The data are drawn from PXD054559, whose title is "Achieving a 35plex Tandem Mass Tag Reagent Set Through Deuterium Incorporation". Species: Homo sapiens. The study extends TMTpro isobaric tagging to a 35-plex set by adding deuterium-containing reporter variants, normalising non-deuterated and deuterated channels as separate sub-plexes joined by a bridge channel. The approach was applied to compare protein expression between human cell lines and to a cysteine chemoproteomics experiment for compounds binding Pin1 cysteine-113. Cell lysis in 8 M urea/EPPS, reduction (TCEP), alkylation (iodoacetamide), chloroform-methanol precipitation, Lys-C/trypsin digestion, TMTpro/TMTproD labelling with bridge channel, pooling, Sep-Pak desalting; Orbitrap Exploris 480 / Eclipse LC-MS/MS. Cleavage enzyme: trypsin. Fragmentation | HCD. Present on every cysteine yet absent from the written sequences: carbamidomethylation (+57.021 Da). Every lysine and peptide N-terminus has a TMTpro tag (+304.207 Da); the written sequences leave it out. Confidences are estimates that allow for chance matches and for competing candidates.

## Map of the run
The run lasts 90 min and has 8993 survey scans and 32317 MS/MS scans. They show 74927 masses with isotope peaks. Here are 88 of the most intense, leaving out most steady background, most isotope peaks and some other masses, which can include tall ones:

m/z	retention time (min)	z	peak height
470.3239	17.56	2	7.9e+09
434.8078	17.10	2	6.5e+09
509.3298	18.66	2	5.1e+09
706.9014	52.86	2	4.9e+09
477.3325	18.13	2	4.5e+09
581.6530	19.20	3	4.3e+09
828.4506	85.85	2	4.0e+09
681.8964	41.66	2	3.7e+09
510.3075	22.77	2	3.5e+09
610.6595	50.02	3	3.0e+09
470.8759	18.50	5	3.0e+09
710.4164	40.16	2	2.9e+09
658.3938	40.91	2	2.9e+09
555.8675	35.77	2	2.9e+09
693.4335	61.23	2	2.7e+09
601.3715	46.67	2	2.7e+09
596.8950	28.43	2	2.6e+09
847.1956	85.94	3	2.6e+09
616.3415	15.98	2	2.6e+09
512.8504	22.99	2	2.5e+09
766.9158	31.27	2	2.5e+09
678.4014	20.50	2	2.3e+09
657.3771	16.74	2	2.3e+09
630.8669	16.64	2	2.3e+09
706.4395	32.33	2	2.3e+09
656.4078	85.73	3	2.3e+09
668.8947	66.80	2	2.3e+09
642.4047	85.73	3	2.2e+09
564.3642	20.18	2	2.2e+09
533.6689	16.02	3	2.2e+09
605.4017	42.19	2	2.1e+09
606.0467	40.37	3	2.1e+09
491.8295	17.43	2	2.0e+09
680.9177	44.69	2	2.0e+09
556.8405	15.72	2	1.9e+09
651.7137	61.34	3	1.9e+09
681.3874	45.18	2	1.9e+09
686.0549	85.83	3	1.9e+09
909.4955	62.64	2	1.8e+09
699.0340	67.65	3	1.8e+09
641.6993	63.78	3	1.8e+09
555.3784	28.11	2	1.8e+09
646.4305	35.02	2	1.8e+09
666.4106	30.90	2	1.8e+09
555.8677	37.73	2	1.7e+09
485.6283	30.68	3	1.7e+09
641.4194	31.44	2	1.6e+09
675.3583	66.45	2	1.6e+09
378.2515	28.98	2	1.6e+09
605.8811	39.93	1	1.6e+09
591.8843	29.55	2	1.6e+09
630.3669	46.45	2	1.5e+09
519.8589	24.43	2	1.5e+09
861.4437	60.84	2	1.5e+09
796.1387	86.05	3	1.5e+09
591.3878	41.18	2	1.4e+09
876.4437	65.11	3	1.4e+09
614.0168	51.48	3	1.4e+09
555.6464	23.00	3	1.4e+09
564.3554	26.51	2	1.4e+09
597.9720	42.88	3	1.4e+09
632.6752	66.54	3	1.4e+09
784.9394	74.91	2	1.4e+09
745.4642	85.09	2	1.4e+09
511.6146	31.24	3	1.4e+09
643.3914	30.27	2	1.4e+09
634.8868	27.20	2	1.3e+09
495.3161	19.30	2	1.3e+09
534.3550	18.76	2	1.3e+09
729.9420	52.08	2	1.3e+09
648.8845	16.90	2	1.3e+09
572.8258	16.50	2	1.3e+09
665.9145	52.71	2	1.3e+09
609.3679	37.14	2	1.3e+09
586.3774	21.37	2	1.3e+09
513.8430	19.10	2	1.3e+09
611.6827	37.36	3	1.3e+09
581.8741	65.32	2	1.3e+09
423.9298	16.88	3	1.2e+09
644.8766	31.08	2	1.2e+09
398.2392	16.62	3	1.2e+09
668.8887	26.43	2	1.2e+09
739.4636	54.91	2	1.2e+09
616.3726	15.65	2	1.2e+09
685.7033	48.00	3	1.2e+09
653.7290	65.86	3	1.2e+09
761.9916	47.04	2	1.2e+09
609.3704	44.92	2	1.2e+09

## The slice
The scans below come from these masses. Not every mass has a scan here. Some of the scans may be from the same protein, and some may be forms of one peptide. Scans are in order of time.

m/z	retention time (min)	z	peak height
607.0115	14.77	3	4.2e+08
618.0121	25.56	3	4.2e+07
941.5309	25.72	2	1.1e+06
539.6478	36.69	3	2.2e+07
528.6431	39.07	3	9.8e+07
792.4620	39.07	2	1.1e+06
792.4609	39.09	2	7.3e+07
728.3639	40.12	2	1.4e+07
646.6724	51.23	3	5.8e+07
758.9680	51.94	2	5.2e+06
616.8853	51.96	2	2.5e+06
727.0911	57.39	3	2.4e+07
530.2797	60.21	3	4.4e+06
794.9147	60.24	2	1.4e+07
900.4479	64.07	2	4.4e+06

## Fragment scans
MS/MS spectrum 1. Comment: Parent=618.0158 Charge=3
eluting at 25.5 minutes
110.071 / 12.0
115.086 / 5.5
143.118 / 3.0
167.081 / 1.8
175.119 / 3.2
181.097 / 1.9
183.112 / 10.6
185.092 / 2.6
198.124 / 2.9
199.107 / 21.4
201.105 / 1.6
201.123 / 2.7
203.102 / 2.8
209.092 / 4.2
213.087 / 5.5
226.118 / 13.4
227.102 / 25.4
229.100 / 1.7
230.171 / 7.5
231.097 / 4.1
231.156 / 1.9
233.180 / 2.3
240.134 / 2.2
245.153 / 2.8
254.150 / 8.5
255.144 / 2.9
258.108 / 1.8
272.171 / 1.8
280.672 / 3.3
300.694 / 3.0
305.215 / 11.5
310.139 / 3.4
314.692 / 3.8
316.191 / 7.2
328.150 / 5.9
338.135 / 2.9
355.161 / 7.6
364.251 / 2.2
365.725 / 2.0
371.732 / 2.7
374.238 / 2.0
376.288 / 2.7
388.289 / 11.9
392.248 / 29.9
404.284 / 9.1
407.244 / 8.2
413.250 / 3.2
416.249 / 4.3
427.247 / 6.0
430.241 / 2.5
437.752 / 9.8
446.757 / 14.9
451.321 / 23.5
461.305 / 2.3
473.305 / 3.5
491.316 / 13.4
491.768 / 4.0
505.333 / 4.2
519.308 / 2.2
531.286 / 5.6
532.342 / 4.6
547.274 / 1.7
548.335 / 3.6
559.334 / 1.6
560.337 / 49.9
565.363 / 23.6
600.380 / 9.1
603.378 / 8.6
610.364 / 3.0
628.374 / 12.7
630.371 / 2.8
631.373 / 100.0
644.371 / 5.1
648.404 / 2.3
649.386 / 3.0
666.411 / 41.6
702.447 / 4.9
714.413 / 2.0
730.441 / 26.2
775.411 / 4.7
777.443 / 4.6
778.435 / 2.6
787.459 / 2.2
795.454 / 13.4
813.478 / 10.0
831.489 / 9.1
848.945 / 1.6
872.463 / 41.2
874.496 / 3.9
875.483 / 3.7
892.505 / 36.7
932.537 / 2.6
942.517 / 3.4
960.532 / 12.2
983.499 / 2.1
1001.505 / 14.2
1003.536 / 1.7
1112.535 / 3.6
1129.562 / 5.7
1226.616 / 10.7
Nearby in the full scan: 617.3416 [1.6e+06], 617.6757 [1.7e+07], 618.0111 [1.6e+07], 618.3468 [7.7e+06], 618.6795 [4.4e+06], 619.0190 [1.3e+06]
Peak labels:
451.32: y1 +K
565.36: y2 +N
666.41: y3 +T
795.45: y4 +E
892.51: y5 +P
446.76: y5++
392.25: b1 +S
560.34: b3 +PA
631.37: b4 +A
730.44: b5 +V
831.49: b6 +T
960.53: b7 +E
548.34: y2-NH3
648.40: y3-H2O
649.39: y3-NH3
777.44: y4-H2O
874.50: y5-H2O
875.48: y5-NH3
437.75: y5-H2O++
1003.54: y6-H2O
813.48: b6-H2O
942.52: b7-H2O
364.25: a1
461.31: a2
532.34: a3
603.38: a4
702.45: a5
932.54: a7
183.11: int VT-H2O
199.11: int EP-CO
201.12: int VT
203.10: int TE-CO
209.09: int EP-H2O
213.09: int TE-H2O
227.10: int EP
231.10: int TE
240.13: int PAA
310.14: int TEP-H2O
328.15: int TEP
305.22: whole tag
Putative peptide: SPAAVTEPETNK (confidence 99%)
Protein: Katanin p60 ATPase-containing subunit A1 (KATNA1, O75449)

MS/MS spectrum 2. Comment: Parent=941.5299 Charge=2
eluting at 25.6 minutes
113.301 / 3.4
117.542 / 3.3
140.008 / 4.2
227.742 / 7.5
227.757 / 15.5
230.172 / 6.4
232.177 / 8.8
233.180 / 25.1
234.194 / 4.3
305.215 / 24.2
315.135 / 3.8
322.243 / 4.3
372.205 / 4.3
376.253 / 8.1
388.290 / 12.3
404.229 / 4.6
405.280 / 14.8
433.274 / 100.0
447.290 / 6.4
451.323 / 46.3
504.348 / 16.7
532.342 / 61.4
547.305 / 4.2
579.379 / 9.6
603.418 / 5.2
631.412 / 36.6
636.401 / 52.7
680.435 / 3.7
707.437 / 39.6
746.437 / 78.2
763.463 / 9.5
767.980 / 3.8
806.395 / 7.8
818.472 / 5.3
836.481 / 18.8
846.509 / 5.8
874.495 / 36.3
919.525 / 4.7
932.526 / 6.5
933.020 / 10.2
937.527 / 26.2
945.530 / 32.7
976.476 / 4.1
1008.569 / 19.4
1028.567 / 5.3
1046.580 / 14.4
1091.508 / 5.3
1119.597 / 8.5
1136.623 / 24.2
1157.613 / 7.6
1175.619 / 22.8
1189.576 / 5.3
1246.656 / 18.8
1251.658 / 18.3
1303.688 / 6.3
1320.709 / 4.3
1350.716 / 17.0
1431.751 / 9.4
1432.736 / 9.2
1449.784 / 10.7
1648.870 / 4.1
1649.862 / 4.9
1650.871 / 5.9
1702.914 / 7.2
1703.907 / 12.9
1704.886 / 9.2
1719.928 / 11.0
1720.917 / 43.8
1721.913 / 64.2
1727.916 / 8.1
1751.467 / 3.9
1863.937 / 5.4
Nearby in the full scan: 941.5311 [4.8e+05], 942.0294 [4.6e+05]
Peak labels:
451.32: y1 +K
579.38: y2 +Q
636.40: y3 +G
707.44: y4 +A
836.48: y5 +E
937.53: y6 +T
1008.57: y7 +A
1136.62: y8 +Q
1251.66: y9 +D
1350.72: y10 +V
1449.78: y11 +V
433.27: b1 +Q
532.34: b2 +V
631.41: b3 +V
746.44: b4 +D
874.50: b5 +Q
945.53: b6 +A
1046.58: b7 +T
1175.62: b8 +E
1246.66: b9 +A
1303.69: b10 +G
1431.75: b11 +Q
818.47: y5-H2O
919.53: y6-H2O
1119.60: y8-NH3
1028.57: b7-H2O
1157.61: b8-H2O
405.28: a1
504.35: a2
603.42: a3
932.53: prec-H2O++
933.02: prec-NH3++
305.22: whole tag
Putative peptide: QVVDQATEAGQK (confidence 99%)
Protein: Adipogenesis regulatory factor (ADIRF, Q15847)

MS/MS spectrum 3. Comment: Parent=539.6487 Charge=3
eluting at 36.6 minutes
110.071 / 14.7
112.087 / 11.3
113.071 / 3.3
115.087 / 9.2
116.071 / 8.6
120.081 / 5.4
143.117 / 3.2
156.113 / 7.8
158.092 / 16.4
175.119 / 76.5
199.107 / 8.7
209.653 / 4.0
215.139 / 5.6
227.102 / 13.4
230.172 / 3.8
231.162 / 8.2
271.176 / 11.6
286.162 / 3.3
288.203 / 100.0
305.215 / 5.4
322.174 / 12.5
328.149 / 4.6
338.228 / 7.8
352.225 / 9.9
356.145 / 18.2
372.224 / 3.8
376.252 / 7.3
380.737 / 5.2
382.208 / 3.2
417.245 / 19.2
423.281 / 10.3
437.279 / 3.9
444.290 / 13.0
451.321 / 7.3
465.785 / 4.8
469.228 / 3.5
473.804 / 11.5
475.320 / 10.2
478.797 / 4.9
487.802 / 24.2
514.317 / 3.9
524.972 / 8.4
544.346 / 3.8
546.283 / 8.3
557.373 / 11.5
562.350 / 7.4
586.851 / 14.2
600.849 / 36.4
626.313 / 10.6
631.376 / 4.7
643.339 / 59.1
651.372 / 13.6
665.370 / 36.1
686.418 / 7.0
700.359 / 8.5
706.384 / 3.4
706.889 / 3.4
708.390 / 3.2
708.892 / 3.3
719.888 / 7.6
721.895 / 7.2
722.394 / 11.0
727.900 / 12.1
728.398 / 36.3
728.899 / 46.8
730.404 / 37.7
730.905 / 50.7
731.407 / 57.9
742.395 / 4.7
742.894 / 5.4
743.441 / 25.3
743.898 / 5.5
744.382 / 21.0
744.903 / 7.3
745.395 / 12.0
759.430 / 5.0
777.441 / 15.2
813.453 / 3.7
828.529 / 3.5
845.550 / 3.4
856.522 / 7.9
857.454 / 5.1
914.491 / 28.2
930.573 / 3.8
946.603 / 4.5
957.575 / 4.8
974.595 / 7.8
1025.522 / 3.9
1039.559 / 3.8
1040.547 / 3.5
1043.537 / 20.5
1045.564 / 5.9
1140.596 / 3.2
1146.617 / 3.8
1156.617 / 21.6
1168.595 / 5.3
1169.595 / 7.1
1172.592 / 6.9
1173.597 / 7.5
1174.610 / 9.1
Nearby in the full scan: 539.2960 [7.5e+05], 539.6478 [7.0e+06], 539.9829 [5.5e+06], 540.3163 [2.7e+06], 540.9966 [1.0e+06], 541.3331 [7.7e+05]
Peak labels:
175.12: y1 +R
288.20: y2 +I
417.25: y3 +E
546.28: y4 +E
643.34: y5 +P
322.17: y5++
744.38: y6 +T
914.49: y8 +GL
1043.54: y9 +E
1156.62: y10 +I
231.16: b1++ +R
352.23: b3++ +IE
380.74: b4++ +G
437.28: b5++ +L
974.60: b6 +T
487.80: b6++
600.85: b8++ +PE
665.37: b9++ +E
158.09: y1-NH3
271.18: y2-NH3
626.31: y5-NH3
1025.52: y9-H2O
557.37: b2-NH3
686.42: b3-NH3
743.44: b4-NH3
372.22: b4-NH3++
856.52: b5-NH3
957.58: b6-NH3
478.80: b6-H2O++
946.60: a6
199.11: int TP
215.14: int LT
227.10: int PE
328.15: int TPE
356.15: int PEE
469.23: int PEEI
112.09: imm. R-NH3
305.22: whole tag
Putative peptide: RIEGLTPEEIR (confidence 99%)
Protein: Katanin p60 ATPase-containing subunit A1 (KATNA1, O75449)

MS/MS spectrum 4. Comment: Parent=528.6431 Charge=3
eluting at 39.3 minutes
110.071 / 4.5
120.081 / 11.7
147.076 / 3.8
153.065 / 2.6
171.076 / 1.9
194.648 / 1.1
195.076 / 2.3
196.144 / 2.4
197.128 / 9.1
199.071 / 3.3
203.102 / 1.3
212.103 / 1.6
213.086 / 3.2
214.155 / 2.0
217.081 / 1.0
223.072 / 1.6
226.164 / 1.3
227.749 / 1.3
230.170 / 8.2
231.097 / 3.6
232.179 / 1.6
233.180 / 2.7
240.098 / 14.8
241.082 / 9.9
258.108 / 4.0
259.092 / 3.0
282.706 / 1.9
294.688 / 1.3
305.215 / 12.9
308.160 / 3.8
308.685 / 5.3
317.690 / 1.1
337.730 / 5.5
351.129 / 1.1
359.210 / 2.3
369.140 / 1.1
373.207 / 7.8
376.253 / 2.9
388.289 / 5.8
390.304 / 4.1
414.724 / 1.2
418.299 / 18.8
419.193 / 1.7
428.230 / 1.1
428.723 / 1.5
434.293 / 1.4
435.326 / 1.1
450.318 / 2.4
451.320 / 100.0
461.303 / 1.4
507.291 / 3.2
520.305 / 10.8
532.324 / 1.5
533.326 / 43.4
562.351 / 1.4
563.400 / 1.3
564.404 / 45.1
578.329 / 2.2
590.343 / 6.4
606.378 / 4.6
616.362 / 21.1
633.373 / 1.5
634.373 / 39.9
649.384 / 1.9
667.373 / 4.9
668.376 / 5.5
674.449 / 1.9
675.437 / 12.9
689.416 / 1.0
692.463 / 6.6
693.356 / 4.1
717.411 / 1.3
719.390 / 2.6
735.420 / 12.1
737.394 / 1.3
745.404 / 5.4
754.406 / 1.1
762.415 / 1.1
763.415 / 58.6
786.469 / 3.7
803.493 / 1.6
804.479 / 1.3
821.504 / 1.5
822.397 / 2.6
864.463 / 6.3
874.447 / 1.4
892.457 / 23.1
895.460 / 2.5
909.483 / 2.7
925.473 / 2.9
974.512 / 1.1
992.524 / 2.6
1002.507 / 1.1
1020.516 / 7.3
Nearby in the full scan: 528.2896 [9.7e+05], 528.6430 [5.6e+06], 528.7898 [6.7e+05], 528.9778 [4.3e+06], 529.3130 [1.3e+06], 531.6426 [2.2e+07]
Peak labels:
451.32: y1 +K
226.16: y1++
564.40: y2 +L
282.71: y2++
692.46: y3 +Q
821.50: y4 +E
418.30: b1 +L
533.33: b2 +D
634.37: b3 +T
763.42: b4 +E
892.46: b5 +E
1020.52: b6 +Q
434.29: y1-NH3
674.45: y3-H2O
675.44: y3-NH3
803.49: y4-H2O
804.48: y4-NH3
616.36: b3-H2O
745.40: b4-H2O
874.45: b5-H2O
1002.51: b6-H2O
390.30: a1
606.38: a3
735.42: a4
864.46: a5
992.52: a6
199.07: int DT-H2O
203.10: int TE-CO
213.09: int TE-H2O
217.08: int DT
231.10: int TE
240.10: int EQ-H2O
241.08: int EE-H2O
258.11: int EQ
259.09: int EE
305.22: whole tag
Putative peptide: LDTEEQLK (confidence 99%)
Protein: Polyribonucleotide nucleotidyltransferase 1, mitochondrial (PNPT1, Q8TCS8)

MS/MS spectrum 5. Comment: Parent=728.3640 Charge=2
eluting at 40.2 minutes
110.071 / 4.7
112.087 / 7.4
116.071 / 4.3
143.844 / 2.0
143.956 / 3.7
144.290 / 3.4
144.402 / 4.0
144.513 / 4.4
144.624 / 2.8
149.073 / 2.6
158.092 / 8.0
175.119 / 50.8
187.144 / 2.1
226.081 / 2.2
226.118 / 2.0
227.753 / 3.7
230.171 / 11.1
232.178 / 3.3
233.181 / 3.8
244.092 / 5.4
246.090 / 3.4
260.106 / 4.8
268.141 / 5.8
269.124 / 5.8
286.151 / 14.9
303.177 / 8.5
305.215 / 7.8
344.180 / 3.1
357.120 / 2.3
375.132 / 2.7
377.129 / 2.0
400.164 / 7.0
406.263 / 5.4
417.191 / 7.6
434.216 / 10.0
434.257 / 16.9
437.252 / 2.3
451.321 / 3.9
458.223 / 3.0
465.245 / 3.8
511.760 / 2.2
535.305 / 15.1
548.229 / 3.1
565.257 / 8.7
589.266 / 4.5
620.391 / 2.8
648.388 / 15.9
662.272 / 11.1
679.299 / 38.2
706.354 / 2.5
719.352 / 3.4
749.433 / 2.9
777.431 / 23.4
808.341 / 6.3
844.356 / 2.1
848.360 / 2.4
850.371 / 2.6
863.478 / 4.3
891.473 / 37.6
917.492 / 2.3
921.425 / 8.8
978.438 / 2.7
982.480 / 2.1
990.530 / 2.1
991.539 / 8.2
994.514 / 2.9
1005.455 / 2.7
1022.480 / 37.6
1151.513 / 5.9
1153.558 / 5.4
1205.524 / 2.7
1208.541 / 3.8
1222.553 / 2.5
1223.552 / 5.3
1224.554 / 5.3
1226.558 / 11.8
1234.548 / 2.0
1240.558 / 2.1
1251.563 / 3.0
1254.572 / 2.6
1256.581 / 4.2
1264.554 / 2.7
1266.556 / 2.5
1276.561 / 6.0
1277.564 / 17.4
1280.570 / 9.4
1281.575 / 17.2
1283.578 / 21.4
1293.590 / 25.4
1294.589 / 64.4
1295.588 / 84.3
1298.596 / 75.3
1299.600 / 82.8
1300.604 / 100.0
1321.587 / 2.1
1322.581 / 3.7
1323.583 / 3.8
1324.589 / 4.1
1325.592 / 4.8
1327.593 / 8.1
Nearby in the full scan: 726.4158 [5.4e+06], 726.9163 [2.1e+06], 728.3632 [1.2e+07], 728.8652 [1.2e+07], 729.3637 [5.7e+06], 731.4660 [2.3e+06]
Peak labels:
175.12: y1 +R
303.18: y2 +Q
434.22: y3 +M
565.26: y4 +M
679.30: y5 +N
808.34: y6 +E
921.43: y7 +L
1022.48: y8 +T
434.26: b1 +E
535.31: b2 +T
648.39: b3 +L
777.43: b4 +E
891.47: b5 +N
1153.56: b7 +MM
158.09: y1-NH3
286.15: y2-NH3
417.19: y3-NH3
548.23: y4-NH3
662.27: y5-NH3
1005.46: y8-NH3
406.26: a1
620.39: a3
749.43: a4
863.48: a5
344.18: int TLE
357.12: int ENM-H2O
375.13: int ENM
377.13: int NMM
458.22: int TLEN
112.09: imm. R-NH3
305.22: whole tag
Putative peptide: ETLENMMQR (confidence 99%)
Protein: Citron Rho-interacting kinase (CIT, O14578)

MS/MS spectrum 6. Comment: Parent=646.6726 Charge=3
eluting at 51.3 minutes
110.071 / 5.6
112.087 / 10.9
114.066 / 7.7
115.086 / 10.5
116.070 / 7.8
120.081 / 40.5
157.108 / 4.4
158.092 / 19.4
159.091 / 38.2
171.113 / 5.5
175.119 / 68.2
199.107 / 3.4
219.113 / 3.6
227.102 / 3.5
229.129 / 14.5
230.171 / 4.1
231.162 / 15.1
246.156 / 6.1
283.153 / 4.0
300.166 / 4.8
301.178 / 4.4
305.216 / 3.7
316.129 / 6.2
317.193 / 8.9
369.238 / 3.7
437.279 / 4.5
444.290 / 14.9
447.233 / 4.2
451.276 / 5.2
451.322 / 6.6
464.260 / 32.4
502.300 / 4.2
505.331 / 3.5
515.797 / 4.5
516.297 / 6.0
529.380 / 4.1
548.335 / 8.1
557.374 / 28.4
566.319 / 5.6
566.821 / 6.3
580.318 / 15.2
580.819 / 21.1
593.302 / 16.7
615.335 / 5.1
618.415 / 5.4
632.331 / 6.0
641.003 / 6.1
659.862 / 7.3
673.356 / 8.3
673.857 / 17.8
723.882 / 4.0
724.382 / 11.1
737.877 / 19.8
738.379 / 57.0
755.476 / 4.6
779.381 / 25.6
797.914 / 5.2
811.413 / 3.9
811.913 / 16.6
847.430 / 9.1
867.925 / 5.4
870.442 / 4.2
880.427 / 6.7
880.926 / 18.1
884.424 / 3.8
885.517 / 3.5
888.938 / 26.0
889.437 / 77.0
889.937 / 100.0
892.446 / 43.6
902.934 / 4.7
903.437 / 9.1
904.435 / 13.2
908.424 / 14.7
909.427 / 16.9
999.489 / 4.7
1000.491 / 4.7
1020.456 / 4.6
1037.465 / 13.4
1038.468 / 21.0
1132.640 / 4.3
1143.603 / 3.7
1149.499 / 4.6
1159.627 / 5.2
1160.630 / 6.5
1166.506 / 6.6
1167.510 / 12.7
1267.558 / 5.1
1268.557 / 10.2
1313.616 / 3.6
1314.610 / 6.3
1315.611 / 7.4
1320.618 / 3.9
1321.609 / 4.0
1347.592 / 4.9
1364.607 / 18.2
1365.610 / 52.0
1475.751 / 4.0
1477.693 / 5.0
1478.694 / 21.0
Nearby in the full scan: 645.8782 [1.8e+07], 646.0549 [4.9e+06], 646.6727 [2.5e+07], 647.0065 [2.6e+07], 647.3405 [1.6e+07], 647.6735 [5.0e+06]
Peak labels:
175.12: y1 +R
246.16: y2 +A
317.19: y3 +A
464.26: y4 +F
593.30: y5 +E
779.38: y6 +W
908.42: y7 +E
1037.47: y8 +E
1166.51: y9 +E
1267.56: y10 +T
1364.61: y11 +P
1477.69: y12 +L
231.16: b1++ +R
451.28: b5++
515.80: b6++ +E
1159.63: b7 +E
580.32: b7++
673.36: b8++ +W
737.88: b9++ +E
811.41: b10++ +F
157.11: y1-H2O
158.09: y1-NH3
229.13: y2-NH3
300.17: y3-NH3
447.23: y4-NH3
1347.59: y11-NH3
557.37: b2-NH3
755.48: b4-NH3
641.00: prec-NH3+++
112.09: imm. R-NH3
120.08: imm. F
159.09: imm. W
305.22: whole tag
580.82: b7++ isotope
909.43: y7 isotope
1160.63: b7 isotope
Putative peptide: RLPTEEEWEFAAR (confidence 99%)
Protein: Inactive C-alpha-formylglycine-generating enzyme 2 (SUMF2, Q8NBJ7)

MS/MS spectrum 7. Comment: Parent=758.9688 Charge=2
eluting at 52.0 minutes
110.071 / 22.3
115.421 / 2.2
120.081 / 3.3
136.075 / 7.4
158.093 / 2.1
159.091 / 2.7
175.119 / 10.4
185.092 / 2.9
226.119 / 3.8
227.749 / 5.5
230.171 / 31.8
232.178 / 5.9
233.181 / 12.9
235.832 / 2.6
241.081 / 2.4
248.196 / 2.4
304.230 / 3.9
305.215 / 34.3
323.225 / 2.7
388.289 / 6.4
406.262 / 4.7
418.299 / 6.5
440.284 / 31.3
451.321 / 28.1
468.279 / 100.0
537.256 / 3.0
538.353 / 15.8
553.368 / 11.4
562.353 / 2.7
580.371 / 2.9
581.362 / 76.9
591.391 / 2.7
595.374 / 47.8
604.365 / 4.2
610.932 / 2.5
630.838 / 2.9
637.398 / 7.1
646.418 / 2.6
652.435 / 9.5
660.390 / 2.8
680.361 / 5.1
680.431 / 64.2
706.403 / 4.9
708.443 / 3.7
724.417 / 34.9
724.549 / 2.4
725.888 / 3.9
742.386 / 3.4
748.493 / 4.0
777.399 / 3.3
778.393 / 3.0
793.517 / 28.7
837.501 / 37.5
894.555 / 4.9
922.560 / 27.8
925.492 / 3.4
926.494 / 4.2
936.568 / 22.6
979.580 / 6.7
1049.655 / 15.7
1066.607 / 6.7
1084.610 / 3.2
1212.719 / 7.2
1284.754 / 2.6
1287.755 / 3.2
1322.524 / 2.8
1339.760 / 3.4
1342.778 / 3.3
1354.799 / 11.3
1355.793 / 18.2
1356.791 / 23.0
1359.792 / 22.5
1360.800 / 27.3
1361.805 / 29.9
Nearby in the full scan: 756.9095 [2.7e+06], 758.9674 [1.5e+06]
Peak labels:
451.32: y1 +K
538.35: y2 +S
595.37: y3 +G
724.42: y4 +E
837.50: y5 +L
936.57: y6 +V
1049.66: y7 +I
468.28: b1 +Y
581.36: b2 +I
680.43: b3 +V
793.52: b4 +L
922.56: b5 +E
979.58: b6 +G
1066.61: b7 +S
706.40: y4-H2O
440.28: a1
553.37: a2
652.44: a3
136.08: imm. Y
305.22: whole tag
Putative peptide: YIVLEGSK (confidence 99%)
Protein: Citron Rho-interacting kinase (CIT, O14578)

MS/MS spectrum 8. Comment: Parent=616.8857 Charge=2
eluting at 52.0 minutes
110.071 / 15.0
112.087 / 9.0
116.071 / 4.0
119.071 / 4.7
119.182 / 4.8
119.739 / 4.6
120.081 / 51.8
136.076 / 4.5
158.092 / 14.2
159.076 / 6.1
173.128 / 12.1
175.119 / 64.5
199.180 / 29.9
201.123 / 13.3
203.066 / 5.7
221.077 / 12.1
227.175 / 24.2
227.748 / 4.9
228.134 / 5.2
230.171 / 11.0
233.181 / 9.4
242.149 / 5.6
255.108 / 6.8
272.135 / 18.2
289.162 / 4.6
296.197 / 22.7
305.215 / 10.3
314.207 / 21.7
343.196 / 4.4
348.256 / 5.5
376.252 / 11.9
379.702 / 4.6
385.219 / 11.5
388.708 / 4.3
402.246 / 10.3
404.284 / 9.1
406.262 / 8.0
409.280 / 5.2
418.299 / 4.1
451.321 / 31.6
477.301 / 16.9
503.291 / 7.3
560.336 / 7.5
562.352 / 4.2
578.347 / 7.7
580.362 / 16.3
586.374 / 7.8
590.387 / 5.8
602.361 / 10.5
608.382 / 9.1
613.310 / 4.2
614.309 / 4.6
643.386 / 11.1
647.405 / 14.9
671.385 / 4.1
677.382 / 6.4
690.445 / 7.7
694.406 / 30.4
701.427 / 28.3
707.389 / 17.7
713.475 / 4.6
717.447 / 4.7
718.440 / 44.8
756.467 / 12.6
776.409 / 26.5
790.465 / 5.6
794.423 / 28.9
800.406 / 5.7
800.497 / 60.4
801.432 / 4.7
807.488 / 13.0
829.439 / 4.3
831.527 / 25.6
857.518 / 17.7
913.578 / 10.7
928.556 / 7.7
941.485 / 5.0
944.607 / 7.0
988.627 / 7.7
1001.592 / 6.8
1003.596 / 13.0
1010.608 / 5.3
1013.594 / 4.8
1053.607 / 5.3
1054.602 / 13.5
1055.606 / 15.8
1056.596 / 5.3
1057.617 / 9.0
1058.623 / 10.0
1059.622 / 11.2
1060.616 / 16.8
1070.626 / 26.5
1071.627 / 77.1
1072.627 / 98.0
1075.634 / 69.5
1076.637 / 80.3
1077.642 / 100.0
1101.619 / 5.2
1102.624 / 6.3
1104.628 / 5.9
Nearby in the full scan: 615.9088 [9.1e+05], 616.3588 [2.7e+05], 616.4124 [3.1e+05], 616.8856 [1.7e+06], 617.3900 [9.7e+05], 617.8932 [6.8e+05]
Peak labels:
175.12: y1 +R
402.25: y3 +QV
643.39: y5 +QL
857.52: y7 +LT
376.25: b1 +A
590.39: b3 +LT
718.44: b4 +Q
831.53: b5 +L
158.09: y1-NH3
385.22: y3-NH3
348.26: a1
690.45: a4
112.09: imm. R-NH3
305.22: whole tag
Putative peptide: ALTQLQVR (confidence 25%)
Protein: Polyribonucleotide nucleotidyltransferase 1, mitochondrial (PNPT1, Q8TCS8), if the peptide is right

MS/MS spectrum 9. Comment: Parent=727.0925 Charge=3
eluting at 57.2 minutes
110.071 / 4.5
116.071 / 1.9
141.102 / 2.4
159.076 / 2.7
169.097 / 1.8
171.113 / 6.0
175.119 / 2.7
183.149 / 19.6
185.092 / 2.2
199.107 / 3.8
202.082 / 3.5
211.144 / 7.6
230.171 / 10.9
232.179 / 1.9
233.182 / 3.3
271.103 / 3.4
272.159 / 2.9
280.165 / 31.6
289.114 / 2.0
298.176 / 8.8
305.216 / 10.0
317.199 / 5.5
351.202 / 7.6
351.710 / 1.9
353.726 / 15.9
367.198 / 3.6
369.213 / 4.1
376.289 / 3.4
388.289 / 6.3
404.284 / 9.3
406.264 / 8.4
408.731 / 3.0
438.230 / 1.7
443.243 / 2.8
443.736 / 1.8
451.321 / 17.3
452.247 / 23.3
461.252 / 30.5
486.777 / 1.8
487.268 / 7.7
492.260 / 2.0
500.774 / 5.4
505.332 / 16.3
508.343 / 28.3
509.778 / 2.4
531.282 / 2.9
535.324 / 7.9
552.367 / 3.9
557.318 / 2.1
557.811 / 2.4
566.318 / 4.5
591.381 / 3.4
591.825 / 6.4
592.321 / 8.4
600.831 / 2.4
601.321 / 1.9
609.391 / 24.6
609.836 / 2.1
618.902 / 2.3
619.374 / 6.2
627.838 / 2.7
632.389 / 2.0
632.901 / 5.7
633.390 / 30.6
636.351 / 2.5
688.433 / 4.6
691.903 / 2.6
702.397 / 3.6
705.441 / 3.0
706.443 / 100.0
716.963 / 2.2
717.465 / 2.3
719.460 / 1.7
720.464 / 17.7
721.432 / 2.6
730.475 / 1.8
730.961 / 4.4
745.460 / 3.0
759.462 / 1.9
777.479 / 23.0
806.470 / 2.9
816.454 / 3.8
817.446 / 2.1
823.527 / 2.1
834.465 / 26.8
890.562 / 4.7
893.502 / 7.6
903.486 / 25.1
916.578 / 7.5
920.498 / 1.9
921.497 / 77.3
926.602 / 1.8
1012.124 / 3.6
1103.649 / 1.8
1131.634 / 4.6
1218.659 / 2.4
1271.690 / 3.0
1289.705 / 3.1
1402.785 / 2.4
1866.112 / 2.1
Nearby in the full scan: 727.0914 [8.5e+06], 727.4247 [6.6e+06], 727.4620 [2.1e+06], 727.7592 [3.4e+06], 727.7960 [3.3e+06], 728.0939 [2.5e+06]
Peak labels:
451.32: y1 +K
508.34: y2 +G
609.39: y3 +T
706.44: y4 +P
353.73: y4++
777.48: y5 +A
890.56: y6 +L
406.26: b1 +T
505.33: b2 +V
633.39: b3 +Q
834.47: b5 +SN
921.50: b6 +S
1131.63: b8 +PI
1218.66: b9 +S
1289.71: b10 +A
1402.79: b11 +L
591.38: y3-H2O
688.43: y4-H2O
759.46: y5-H2O
816.45: b5-H2O
817.45: b5-NH3
903.49: b6-H2O
1271.69: b10-H2O
806.47: a5
893.50: a6
141.10: int AP-CO
159.08: int SA
169.10: int AP
171.11: int PT-CO
183.15: int PI-CO
185.09: int SP
199.11: int PT
202.08: int SN
211.14: int PI
271.10: int SNS-H2O
272.16: int ISA
280.17: int SPI-H2O
289.11: int SNS
298.18: int SPI
369.21: int PISA
305.22: whole tag
Putative peptide: TVQSNSPISALAPTGK (confidence 99%)
Protein: Vesicle-associated membrane protein-associated protein B/C (VAPB, O95292)

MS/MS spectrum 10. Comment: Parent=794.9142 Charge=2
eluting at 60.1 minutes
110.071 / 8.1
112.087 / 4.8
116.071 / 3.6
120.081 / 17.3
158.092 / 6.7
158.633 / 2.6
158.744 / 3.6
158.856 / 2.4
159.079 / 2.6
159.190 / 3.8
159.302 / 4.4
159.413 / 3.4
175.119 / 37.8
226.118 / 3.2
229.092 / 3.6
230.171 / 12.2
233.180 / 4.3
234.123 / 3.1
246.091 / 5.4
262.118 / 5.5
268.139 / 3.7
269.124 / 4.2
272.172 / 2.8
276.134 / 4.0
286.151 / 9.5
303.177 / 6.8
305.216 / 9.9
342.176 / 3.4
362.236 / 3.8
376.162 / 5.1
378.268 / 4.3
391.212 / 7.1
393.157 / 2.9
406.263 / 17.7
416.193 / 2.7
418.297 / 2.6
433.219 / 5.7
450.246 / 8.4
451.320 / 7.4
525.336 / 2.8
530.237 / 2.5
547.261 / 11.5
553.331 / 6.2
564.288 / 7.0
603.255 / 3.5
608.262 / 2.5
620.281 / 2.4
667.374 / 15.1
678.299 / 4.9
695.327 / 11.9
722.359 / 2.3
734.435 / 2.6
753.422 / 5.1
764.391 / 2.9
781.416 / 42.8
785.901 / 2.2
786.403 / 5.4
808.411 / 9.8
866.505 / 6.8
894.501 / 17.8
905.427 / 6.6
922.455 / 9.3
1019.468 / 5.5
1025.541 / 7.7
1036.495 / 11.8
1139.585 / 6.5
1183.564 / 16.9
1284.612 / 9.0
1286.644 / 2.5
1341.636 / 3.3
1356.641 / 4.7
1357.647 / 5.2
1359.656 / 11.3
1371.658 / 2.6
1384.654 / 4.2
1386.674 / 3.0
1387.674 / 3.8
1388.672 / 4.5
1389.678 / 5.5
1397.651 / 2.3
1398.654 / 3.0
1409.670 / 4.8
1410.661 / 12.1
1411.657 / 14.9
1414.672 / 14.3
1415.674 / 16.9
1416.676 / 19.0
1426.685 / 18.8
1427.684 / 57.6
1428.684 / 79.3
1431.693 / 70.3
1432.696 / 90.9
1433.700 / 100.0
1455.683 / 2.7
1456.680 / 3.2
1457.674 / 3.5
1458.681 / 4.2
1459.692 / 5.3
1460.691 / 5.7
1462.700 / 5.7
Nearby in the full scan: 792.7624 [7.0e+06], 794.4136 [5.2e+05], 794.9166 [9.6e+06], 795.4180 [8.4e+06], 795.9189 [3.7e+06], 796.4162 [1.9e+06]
Peak labels:
175.12: y1 +R
303.18: y2 +Q
450.25: y3 +F
564.29: y4 +N
695.33: y5 +M
808.41: y6 +I
922.46: y7 +N
1036.50: y8 +N
1183.56: y9 +F
406.26: b1 +T
553.33: b2 +F
667.37: b3 +N
781.42: b4 +N
894.50: b5 +I
1025.54: b6 +M
1139.59: b7 +N
1286.64: b8 +F
158.09: y1-NH3
286.15: y2-NH3
433.22: y3-NH3
547.26: y4-NH3
678.30: y5-NH3
905.43: y7-NH3
1019.47: y8-NH3
764.39: b4-NH3
378.27: a1
525.34: a2
753.42: a4
866.51: a5
786.40: prec-NH3++
342.18: int NNI
376.16: int FNN
393.16: int MNF
112.09: imm. R-NH3
120.08: imm. F
305.22: whole tag
Putative peptide: TFNNIMNFQR (confidence 99%)
Protein: Citron Rho-interacting kinase (CIT, O14578)

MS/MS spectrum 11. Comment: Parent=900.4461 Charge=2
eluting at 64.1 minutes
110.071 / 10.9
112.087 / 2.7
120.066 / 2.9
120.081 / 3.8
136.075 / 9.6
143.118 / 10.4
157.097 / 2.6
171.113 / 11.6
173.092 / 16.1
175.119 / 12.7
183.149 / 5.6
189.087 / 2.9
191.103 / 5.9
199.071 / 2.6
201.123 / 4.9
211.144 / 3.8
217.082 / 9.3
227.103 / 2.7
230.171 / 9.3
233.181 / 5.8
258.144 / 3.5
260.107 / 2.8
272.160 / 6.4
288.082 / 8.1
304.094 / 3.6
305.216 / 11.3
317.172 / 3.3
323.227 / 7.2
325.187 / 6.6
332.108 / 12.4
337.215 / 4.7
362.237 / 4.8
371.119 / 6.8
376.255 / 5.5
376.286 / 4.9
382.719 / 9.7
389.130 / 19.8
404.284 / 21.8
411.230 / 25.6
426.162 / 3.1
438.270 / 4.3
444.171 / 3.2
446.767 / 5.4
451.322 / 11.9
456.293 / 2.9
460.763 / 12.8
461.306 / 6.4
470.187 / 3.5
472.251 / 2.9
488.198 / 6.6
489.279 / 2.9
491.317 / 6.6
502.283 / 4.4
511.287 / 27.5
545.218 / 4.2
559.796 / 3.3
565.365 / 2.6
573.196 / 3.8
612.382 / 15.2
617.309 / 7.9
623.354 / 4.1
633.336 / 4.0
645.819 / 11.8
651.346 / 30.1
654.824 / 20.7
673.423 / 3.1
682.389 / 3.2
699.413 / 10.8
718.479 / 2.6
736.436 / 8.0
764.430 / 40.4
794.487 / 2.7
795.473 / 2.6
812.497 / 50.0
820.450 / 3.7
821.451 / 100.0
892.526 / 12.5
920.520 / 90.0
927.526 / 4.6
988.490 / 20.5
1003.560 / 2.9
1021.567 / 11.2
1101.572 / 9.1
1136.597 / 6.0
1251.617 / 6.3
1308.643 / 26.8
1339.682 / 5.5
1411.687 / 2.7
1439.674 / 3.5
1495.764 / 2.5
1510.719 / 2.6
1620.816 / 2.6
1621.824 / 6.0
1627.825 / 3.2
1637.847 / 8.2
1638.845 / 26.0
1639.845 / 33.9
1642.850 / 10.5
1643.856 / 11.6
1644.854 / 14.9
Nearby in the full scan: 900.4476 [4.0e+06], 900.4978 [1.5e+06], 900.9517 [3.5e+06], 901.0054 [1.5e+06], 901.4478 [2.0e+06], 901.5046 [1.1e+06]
Peak labels:
120.07: y1 +T
191.10: y2 +A
404.28: b1 +V
491.32: b2 +S
651.35: b3 +C
764.43: b4 +L
821.45: b5 +G
920.52: b6 +V
1021.57: b7 +T
1136.60: b8 +D
1251.62: b9 +D
1308.64: b10 +G
1439.67: b11 +M
1510.72: b12 +A
173.09: y2-H2O
272.16: y3-H2O
633.34: b3-H2O
1003.56: b7-H2O
376.29: a1
623.35: a3
736.44: a4
892.53: a6
1411.69: a11
258.14: int GVT
260.11: int GMA
288.08: int DDG
304.09: int DGM
332.11: int TDD
389.13: int TDDG
305.22: whole tag
Putative peptide: VSCLGVTDDGMAVAT (confidence 99%)
Protein: Guanine nucleotide-binding protein G(I)/G(S)/G(T) subunit beta-2 (GNB2, P62879) (or a close relative)

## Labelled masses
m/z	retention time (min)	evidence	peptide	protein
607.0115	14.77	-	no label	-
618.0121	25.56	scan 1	SPAAVTEPETNK	KATNA1
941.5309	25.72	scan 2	QVVDQATEAGQK	ADIRF
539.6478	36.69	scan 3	RIEGLTPEEIR	KATNA1
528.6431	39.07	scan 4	LDTEEQLK	PNPT1
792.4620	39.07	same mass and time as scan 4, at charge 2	LDTEEQLK	PNPT1
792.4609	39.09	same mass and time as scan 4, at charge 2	LDTEEQLK	PNPT1
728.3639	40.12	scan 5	ETLENMMQR	CIT
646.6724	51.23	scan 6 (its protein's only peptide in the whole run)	RLPTEEEWEFAAR	SUMF2 (rests on one peptide)
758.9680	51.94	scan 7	YIVLEGSK	CIT
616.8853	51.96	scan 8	ALTQLQVR (only a guess)	PNPT1, if the peptide is right
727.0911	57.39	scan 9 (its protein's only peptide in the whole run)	TVQSNSPISALAPTGK	VAPB (rests on one peptide)
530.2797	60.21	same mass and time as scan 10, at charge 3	TFNNIMNFQR	CIT
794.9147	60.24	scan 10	TFNNIMNFQR	CIT
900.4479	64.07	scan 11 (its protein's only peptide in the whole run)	VSCLGVTDDGMAVAT	GNB2 (or a close relative) (rests on one peptide)

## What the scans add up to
- Scans 1 and 3: 2 peptides of Katanin p60 ATPase-containing subunit A1 (KATNA1, O75449). These scans cover residues 170-181 and 436-446 of its 491 residues.
- Scans 5, 7 and 10: 3 peptides of Citron Rho-interacting kinase (CIT, O14578). These scans cover residues 311-320, 740-748 and 1467-1474 of its 2027 residues.